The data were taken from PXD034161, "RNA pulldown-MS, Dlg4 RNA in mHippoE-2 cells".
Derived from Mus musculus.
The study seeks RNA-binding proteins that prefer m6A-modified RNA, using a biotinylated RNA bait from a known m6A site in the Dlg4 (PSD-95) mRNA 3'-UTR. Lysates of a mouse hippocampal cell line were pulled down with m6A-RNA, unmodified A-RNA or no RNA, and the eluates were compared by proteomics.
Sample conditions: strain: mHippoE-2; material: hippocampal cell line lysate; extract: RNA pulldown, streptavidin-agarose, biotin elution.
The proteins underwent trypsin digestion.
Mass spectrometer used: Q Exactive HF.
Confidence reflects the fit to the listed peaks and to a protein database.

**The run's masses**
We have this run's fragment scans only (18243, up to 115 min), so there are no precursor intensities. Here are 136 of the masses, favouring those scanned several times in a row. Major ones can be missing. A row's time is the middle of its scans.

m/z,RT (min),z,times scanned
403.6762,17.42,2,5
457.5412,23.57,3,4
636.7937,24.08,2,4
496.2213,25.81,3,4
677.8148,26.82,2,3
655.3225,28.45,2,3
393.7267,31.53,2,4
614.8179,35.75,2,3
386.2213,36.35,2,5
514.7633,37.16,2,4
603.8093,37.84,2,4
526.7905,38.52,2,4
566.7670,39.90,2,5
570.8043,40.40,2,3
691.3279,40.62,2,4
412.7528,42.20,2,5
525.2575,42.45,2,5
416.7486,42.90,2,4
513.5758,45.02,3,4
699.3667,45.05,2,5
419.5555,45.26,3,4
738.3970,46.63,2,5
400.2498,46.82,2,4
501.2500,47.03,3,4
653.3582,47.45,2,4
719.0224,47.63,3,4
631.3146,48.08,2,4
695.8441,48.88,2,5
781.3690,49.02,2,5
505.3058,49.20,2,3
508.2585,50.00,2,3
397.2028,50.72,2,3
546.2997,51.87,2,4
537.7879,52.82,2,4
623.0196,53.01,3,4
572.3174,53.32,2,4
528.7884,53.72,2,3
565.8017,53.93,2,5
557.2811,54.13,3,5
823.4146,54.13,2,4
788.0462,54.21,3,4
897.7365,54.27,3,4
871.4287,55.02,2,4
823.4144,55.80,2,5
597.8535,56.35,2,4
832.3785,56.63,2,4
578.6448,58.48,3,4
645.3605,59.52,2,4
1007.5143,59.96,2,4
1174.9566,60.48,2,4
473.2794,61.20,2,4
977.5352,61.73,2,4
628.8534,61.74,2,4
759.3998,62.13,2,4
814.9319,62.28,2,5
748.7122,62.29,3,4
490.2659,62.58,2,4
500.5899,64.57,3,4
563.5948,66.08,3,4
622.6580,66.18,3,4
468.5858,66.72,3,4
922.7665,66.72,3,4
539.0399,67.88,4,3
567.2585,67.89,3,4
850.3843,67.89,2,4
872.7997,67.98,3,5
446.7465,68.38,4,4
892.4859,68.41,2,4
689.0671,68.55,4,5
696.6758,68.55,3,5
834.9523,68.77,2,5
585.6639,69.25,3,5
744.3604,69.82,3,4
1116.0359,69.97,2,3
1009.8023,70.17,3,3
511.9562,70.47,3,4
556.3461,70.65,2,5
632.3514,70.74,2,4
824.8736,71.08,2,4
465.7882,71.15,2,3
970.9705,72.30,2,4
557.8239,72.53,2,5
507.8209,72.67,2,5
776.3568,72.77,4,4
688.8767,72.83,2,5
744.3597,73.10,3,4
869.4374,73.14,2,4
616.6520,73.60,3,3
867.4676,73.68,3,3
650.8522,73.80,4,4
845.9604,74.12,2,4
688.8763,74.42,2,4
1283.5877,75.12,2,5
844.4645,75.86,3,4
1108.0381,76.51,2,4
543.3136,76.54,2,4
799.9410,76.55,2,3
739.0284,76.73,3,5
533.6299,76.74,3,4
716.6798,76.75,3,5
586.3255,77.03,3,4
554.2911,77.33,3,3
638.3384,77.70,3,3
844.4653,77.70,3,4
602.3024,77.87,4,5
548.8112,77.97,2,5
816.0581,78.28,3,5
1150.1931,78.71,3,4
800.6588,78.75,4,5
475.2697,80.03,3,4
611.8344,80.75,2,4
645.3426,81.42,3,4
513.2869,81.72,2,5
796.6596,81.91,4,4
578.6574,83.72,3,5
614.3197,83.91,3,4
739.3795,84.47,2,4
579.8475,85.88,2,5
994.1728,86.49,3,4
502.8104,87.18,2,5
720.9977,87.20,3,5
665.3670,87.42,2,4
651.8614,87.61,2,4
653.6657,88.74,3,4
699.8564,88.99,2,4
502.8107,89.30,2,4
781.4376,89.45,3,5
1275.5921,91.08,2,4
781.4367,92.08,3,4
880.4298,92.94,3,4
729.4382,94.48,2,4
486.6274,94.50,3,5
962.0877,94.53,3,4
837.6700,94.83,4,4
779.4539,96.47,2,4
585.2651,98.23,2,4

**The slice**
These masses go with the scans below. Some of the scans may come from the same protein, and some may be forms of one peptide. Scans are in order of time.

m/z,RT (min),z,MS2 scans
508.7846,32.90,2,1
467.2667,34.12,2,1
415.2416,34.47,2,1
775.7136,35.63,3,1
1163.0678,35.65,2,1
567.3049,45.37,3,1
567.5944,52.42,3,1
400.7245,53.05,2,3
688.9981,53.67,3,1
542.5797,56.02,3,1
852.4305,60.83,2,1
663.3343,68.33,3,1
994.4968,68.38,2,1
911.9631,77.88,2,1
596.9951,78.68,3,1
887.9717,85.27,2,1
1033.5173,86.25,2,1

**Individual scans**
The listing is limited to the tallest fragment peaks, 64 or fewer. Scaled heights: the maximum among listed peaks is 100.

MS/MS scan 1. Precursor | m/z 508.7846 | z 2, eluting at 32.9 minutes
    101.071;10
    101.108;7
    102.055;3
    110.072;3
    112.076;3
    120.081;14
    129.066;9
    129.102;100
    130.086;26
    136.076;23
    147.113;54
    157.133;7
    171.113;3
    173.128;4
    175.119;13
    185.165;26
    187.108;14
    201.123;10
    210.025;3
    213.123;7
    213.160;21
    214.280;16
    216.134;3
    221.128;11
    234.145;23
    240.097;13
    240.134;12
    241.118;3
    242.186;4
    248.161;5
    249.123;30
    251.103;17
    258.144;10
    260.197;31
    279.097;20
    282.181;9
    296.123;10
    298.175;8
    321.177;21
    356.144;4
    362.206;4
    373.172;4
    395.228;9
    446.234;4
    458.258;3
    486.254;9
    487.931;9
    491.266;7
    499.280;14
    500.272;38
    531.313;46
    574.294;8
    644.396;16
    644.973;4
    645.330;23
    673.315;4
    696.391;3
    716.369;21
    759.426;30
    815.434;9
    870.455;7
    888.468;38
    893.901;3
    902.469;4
Ion assignments: 101.108: a1, 102.055: imm(E), 129.102: y1-H2O, 130.086: y1-NH3, 147.113: y1, 216.134: y2-H2O, 234.145: y2, 240.134: b2-H2O, 241.118: b2-NH3, 258.144: b2, 298.175: int. PLS, 321.177: y3, 356.144: b3-NH3, 373.172: b3, 458.258: a4, 486.254: b4, 500.272: prec-NH3^2, 531.313: y5, 644.396: y6, 696.391: b6, 759.426: y7, 870.455: b8, 888.468: y8
Top candidate: KEDLPLSSK (prob. 99%)
Probable co-eluting peptide: LSVAAQEAAR (2+, m/z 508.28): 175.119: y1, 201.123: b2, 446.234: y4, 574.294: y5, 645.330: y6, 716.369: y7, 815.434: y8, 902.469: y9

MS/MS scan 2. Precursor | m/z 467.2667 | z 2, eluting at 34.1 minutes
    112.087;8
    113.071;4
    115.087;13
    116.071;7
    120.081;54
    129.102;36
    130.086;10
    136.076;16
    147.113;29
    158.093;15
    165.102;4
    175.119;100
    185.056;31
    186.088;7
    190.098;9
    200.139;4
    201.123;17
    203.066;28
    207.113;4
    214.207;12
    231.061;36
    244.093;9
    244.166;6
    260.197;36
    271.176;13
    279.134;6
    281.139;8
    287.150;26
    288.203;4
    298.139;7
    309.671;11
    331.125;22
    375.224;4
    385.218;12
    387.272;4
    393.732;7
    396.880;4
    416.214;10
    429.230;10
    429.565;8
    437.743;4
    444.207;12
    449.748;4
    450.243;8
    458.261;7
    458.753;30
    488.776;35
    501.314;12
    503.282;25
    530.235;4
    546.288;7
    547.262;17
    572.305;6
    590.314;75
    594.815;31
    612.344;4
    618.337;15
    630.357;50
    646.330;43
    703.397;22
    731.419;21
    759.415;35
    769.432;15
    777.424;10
Ion assignments: 112.087: imm(R-NH3), 120.081: imm(F), 158.093: y1-NH3, 175.119: y1, 271.176: y2-NH3, 287.150: b2-NH3, 288.203: y2, 385.218: y6-NH3^2, 387.272: y3, 393.732: y6^2, 458.261: prec-H2O^2, 458.753: prec-NH3^2, 501.314: y4, 530.235: b4-NH3, 547.262: b4, 612.344: y5-H2O, 618.337: a5, 630.357: y5, 646.330: b5, 731.419: a6, 759.415: b6, 769.432: y6-NH3
Top candidate: FRENVLR (prob. 99%)

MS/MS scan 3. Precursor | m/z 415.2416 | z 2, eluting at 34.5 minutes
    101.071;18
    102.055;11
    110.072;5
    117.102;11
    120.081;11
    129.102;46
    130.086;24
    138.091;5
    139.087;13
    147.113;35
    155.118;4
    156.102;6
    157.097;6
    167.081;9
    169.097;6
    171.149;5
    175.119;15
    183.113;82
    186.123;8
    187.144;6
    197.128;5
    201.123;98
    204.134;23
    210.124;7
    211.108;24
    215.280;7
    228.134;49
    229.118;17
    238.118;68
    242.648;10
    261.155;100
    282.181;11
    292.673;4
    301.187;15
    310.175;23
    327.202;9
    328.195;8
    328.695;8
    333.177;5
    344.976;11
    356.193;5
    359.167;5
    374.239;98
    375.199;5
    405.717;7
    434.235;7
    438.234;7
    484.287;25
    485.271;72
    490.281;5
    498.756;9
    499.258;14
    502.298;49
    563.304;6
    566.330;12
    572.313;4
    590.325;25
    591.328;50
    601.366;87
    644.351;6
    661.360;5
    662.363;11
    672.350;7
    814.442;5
Ion assignments: 101.071: imm(Q), 102.055: a1, 129.102: y1-H2O, 130.086: y1-NH3, 147.113: y1, 186.123: y2-H2O, 201.123: a2, 204.134: y2, 211.108: b2-H2O, 228.134: int. VQ, 229.118: b2, 261.155: y3, 292.673: y6-NH3^2, 301.187: y6^2, 310.175: b3-H2O, 327.202: int. VVQ, 356.193: int. QLGG, 374.239: y4, 438.234: b4-H2O, 485.271: y5-NH3, 502.298: y5, 601.366: y6
Top candidate: EVVQLGGK (prob. 99%)

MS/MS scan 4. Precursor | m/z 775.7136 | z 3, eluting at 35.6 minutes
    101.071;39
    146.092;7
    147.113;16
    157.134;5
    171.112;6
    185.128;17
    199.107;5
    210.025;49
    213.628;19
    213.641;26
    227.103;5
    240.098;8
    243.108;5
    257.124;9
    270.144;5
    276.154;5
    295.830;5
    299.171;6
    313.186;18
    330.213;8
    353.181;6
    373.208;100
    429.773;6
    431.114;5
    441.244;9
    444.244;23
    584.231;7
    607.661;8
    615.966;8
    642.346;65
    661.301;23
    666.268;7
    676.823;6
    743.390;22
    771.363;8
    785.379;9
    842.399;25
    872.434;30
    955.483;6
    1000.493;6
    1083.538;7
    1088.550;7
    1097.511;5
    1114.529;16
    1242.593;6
Ion assignments: 101.071: imm(Q), 147.113: y1, 157.134: a2, 171.112: int. GL, 185.128: b2, 199.107: int. TP, 227.103: int. PE, 243.108: int. QN, 257.124: int. QQ, 270.144: int. PTA, 276.154: y2, 299.171: int. GLQ, 313.186: b3, 373.208: y3, 441.244: b4, 444.244: y4, 642.346: y6, 676.823: y12-H2O^2, 743.390: y7, 785.379: b8, 842.399: b9, 872.434: y8, 955.483: b10, 1000.493: y9, 1083.538: b11, 1097.511: y10-NH3, 1114.529: y10, 1242.593: y11
Top candidate: IAQQSEGAGLQQNQETPTAPEK (prob. 99%)

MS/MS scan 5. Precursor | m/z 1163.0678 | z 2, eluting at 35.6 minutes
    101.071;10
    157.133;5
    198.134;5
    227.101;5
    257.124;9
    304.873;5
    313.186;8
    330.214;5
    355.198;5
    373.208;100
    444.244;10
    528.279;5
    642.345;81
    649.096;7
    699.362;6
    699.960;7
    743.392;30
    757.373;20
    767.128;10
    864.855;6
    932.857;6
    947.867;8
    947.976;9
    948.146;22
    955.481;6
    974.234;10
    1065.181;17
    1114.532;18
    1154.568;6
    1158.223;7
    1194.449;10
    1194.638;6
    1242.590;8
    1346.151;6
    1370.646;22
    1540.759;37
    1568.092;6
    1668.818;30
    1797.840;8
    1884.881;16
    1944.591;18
The same neutral mass as scan 4, in a different charge state and at about the same time. Recurring here: that scan's b3, b10, y3, y4, y6, y7, y10 and y11.
Ion assignments: 101.071: imm(Q), 157.133: a2, 227.101: int. PE, 257.124: int. QQ, 313.186: b3, 355.198: y3-H2O, 373.208: y3, 444.244: y4, 528.279: b5, 642.345: y6, 743.392: y7, 955.481: b10, 1114.532: y10, 1154.568: prec-NH3^2, 1242.590: y11, 1370.646: y12, 1540.759: y14, 1668.818: y16, 1797.840: y17, 1884.881: y18
Top candidate: IAQQSEGAGLQQNQETPTAPEK (prob. 99%)

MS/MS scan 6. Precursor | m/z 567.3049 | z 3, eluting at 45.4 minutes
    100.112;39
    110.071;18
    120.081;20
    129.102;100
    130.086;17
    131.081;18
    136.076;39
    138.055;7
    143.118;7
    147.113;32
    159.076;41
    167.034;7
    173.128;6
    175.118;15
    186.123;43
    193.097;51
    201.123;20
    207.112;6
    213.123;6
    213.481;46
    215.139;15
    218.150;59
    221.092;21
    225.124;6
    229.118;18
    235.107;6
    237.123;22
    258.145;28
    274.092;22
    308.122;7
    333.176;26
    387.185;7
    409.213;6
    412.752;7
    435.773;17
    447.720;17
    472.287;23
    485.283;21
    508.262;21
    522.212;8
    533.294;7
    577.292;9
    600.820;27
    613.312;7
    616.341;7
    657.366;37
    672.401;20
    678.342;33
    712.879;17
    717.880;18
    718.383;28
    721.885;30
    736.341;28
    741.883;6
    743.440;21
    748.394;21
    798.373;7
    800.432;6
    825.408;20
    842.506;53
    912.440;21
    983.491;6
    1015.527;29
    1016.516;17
Ion assignments: nothing assigned
Top candidate: no reliable match

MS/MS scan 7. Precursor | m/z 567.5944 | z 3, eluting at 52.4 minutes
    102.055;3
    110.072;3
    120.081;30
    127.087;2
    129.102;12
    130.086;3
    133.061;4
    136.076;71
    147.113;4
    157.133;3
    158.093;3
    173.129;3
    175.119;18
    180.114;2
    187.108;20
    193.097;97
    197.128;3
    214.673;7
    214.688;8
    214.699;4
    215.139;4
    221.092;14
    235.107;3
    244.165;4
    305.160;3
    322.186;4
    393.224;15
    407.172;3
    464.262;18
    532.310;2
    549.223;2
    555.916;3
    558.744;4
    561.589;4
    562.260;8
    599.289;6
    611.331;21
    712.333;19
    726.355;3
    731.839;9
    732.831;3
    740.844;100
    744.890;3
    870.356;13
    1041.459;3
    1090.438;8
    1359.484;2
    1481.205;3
Ion assignments: 102.055: imm(E), 120.081: imm(F), 136.076: imm(Y), 158.093: y1-NH3, 175.119: y1, 193.097: a2, 221.092: b2, 305.160: y2-NH3, 322.186: y2, 393.224: y3, 464.262: y4, 561.589: prec-H2O^3, 599.289: y10^2, 611.331: y5, 712.333: y12^2, 726.355: y6, 731.839: y13-H2O^2, 740.844: y13^2, 1041.459: y9, 1090.438: b10
Top candidate: GYGPERGEEDFAAFR (prob. 99%)

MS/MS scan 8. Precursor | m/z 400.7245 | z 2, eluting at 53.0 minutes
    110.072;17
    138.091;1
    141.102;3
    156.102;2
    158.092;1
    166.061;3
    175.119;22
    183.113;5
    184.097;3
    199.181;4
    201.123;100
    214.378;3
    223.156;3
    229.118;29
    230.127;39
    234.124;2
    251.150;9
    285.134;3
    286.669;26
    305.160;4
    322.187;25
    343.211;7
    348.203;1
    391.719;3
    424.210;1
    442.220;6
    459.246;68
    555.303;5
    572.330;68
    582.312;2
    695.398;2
Ion assignments: nothing assigned
Top candidate: no reliable match

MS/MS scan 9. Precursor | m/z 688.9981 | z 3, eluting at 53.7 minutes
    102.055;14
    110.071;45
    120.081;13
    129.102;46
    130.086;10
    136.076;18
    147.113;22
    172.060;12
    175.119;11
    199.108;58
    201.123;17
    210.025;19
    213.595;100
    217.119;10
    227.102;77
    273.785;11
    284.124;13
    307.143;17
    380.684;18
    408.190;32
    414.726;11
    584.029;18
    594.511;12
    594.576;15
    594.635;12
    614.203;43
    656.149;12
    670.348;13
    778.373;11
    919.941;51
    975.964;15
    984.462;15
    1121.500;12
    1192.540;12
Ion assignments: 102.055: imm(E), 110.071: imm(H), 120.081: imm(F), 129.102: y1-H2O, 130.086: y1-NH3, 147.113: y1, 199.108: a2, 227.102: b2, 284.124: b3, 307.143: y2, 380.684: b7^2, 408.190: y3, 919.941: y16^2, 984.462: y17^2, 1121.500: y9, 1192.540: y10
Top candidate: PEGPELHLASHFVNETC[+57.0215]K (prob. 99%)

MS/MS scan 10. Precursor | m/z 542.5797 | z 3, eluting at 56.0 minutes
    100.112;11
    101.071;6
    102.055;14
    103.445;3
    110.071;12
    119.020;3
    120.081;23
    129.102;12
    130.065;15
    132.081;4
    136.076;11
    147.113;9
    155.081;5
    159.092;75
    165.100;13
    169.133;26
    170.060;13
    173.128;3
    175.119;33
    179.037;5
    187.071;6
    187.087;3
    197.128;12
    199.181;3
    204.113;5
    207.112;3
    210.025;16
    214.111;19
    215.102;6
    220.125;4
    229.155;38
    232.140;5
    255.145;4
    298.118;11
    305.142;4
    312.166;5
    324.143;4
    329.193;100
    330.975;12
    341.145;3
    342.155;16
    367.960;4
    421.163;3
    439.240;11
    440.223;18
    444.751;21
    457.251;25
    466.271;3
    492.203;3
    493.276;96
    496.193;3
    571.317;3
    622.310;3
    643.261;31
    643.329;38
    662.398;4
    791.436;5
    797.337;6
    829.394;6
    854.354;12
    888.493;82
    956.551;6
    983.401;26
Ion assignments: 101.071: imm(Q), 102.055: imm(E), 110.071: imm(H), 120.081: imm(F), 155.081: int. PG, 159.092: imm(W), 165.100: y3^2, 175.119: y1, 187.071: int. GE, 187.087: b2-H2O, 232.140: y2, 312.166: y3-NH3, 324.143: b3-H2O, 329.193: y3, 341.145: int. PGGE, 342.155: b3, 439.240: y4-H2O, 440.223: y4-NH3, 457.251: y4, 492.203: b9^2, 496.193: int. GHWD, 643.261: b5, 643.329: y5, 797.337: b7, 829.394: y7, 854.354: b8, 983.401: b9
Top candidate: FGHWDPGGEWQPGR (prob. 99%)

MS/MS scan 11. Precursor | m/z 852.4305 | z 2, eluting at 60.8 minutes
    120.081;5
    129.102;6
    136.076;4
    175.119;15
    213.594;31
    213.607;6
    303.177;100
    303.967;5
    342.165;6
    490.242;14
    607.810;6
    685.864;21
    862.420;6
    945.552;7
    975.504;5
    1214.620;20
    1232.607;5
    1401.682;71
Ion assignments: 120.081: imm(F), 175.119: y1, 303.177: y2, 490.242: b4, 607.810: y10^2, 685.864: y11^2, 1214.620: y10, 1401.682: b12
Top candidate: AFDRPIC[+57.0215]EALLDQR (prob. 90%)

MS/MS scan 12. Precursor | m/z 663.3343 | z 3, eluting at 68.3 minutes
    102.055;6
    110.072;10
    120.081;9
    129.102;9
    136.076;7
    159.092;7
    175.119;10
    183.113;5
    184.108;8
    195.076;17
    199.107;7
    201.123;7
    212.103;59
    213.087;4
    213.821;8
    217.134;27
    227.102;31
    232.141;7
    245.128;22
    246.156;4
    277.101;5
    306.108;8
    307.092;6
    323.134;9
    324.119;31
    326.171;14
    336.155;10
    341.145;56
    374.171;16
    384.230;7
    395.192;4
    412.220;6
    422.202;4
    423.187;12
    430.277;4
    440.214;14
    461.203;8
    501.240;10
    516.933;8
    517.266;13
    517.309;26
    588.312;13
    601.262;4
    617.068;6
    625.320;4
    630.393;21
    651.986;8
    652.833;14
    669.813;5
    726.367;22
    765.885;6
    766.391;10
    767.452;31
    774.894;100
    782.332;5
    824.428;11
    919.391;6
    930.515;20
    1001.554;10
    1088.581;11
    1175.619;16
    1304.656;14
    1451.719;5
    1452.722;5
Ion assignments: 102.055: imm(E), 110.072: imm(H), 120.081: imm(F), 136.076: imm(Y), 175.119: y1, 183.113: int. IS-H2O, 184.108: a2, 195.076: b2-NH3, 199.107: int. PE-CO, 201.123: int. IS, 212.103: b2, 217.134: int. PF-CO, 227.102: int. PE, 245.128: int. PF, 246.156: y2, 323.134: b3-H2O, 324.119: b3-NH3, 326.171: int. PEV, 341.145: b3, 374.171: int. PFE, 384.230: y7^2, 412.220: a4, 422.202: b4-H2O, 423.187: b4-NH3, 430.277: y4, 440.214: b4, 461.203: int. PFES, 517.309: y5, 588.312: y11^2, 625.320: y17^3, 630.393: y6, 652.833: y12^2, 726.367: y13^2, 765.885: y14-H2O^2, 766.391: y14-H2O^2 isotope, 767.452: y7, 774.894: y14^2, 824.428: y15^2, 930.515: y8, 1001.554: y9, 1088.581: y10, 1175.619: y11, 1304.656: y12, 1451.719: y13, 1452.722: y13 isotope
Top candidate: NPEVPFESSAYHISALAR (prob. 99%)

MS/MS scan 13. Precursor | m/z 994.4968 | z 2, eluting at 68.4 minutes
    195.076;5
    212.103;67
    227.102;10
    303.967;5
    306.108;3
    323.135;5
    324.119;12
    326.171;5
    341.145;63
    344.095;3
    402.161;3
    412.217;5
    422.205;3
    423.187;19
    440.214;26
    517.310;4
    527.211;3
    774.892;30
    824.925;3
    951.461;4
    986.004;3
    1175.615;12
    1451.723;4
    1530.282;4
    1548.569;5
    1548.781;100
Same neutral mass as scan 12, at another charge and at about the same time. The peaks in common include scan 12's b2, b3, b4, y5, y11, y13 and y14^2.
Ion assignments: 195.076: b2-NH3, 212.103: b2, 227.102: int. PE, 323.135: b3-H2O, 324.119: b3-NH3, 326.171: int. PEV, 341.145: b3, 412.217: a4, 422.205: b4-H2O, 423.187: b4-NH3, 440.214: b4, 517.310: y5, 774.892: y14^2, 1175.615: y11, 1451.723: y13, 1548.781: y14
Top candidate: NPEVPFESSAYHISALAR (prob. 90%)

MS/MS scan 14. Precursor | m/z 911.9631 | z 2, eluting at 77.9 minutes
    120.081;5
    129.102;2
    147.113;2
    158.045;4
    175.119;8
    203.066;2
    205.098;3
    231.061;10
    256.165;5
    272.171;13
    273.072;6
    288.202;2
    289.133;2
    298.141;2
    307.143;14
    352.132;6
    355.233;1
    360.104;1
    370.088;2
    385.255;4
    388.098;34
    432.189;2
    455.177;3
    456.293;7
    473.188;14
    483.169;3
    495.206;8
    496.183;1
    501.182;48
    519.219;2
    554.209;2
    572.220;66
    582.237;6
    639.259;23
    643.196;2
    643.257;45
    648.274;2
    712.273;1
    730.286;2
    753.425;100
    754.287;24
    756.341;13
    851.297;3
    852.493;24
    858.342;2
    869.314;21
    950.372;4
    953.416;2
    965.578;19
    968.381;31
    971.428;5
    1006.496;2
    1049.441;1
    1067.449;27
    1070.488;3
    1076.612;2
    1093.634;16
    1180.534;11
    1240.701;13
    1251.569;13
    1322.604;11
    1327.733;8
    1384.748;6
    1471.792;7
Ion assignments: 120.081: imm(F), 175.119: y1, 205.098: b2, 272.171: y2, 298.141: int. PAE, 352.132: b3, 385.255: y3, 432.189: b5-CH4SO, 456.293: y4, 496.183: b5, 519.219: b6-CH4SO, 712.273: b7-H2O, 730.286: b7, 753.425: y7, 852.493: y8, 858.342: b8, 953.416: b9-H2O, 965.578: y9, 971.428: b9, 1006.496: b10-CH4SO, 1070.488: b10, 1076.612: y10-NH3, 1093.634: y10, 1240.701: y11, 1327.733: y12, 1384.748: y13, 1471.792: y14
Top candidate: FGM[+15.9949]SGSFQLVPAEALPR (prob. 99%)

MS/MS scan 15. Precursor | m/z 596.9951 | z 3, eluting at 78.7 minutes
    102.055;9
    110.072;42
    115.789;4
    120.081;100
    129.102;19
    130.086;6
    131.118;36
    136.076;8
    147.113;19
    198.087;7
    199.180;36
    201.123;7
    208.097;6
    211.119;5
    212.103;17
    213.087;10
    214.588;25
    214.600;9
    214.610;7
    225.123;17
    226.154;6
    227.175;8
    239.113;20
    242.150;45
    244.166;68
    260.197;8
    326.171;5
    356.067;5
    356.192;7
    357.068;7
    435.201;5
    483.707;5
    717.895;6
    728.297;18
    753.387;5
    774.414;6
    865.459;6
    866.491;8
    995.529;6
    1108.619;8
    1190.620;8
Ion assignments: 102.055: imm(E), 110.072: imm(H), 129.102: y1-H2O, 130.086: y1-NH3, 147.113: y1, 225.123: b2-NH3, 226.154: y2-H2O, 242.150: b2, 244.166: y2, 326.171: int. PDL, 356.192: b3, 774.414: y13^2, 866.491: y7, 995.529: y8, 1108.619: y9
Top candidate: LQNPDLLELC[+57.0215]HLVPK (prob. 99%)

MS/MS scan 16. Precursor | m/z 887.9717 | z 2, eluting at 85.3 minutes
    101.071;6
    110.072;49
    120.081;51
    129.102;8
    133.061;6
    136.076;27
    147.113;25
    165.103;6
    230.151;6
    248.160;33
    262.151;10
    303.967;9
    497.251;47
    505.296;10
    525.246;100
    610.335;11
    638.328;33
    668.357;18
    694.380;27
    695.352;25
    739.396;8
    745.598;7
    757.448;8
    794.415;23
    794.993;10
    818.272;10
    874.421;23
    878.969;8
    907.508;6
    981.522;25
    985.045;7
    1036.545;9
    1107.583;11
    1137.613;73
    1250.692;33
Ion assignments: 101.071: imm(Q), 110.072: imm(H), 129.102: y1-H2O, 136.076: imm(Y), 147.113: y1, 230.151: y2-H2O, 248.160: y2, 497.251: a4, 505.296: y5, 525.246: b4, 610.335: a5, 638.328: b5, 668.357: y6, 694.380: y13^2, 695.352: b6, 739.396: y7, 794.415: b7, 878.969: prec-H2O^2, 907.508: b8, 981.522: y9, 1036.545: b9, 1107.583: b10, 1137.613: y11, 1250.692: y12
Top candidate: [-17.0265]-QLYHLGVIEAYSGLTK (prob. 99%)

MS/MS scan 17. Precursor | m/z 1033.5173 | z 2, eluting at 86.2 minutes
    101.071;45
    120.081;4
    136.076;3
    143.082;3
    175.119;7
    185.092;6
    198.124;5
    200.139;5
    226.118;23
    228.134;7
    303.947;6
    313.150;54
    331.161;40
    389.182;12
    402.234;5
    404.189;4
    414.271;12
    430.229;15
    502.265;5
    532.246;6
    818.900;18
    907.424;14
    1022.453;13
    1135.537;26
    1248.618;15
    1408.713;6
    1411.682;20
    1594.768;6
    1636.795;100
Ion assignments: 101.071: imm(Q), 120.081: imm(F), 136.076: imm(Y), 175.119: y1, 185.092: b2-H2O, 198.124: int. PQ-CO, 200.139: int. QV-CO, 226.118: int. PQ, 228.134: int. QV, 313.150: b3-H2O, 331.161: b3, 389.182: int. PQY, 402.234: a4, 404.189: y3, 430.229: b4, 502.265: int. PQYI, 532.246: y4, 818.900: y13^2, 907.424: y7, 1022.453: y8, 1135.537: y9, 1248.618: y10, 1411.682: y11, 1636.795: y13
Top candidate: TTQVPQYILDDFIQNDR (prob. 99%)

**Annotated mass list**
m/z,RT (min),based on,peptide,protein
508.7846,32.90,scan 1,KEDLPLSSK,Neil1
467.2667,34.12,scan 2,FRENVLR,Neil1
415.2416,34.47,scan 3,EVVQLGGK,Neil1
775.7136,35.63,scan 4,IAQQSEGAGLQQNQETPTAPEK,Neil1
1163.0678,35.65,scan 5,IAQQSEGAGLQQNQETPTAPEK,Neil1
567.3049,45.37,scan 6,unknown,-
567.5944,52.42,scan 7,GYGPERGEEDFAAFR,Neil1
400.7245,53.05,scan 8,unknown,-
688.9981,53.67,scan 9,PEGPELHLASHFVNETC[+57.0215]K,Neil1
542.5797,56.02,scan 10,FGHWDPGGEWQPGR,Neil1
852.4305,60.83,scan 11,AFDRPIC[+57.0215]EALLDQR,Neil1
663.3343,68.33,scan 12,NPEVPFESSAYHISALAR,Neil1
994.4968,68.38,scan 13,NPEVPFESSAYHISALAR,Neil1
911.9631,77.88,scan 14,FGM[+15.9949]SGSFQLVPAEALPR,Neil1
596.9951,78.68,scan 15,LQNPDLLELC[+57.0215]HLVPK,Neil1
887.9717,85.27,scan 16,[-17.0265]-QLYHLGVIEAYSGLTK,Dhx9
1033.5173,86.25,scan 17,TTQVPQYILDDFIQNDR,Dhx9

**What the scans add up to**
- Scans 1, 2, 3, 4, 5, 7, 9, 10, 11, 12, 13, 14 and 15: 11 peptides of Endonuclease 8-like 1 (Neil1, Q8K4Q6). These scans cover residues 2-19, 35-52, 79-95, 120-133, 144-150, 156-169, 220-257, 311-319 and 335-356 of its 389 residues.
- Scans 16 and 17: 2 peptides of ATP-dependent RNA helicase A (Dhx9, O70133). These scans cover residues 251-266 and 420-436 of its 1380 residues.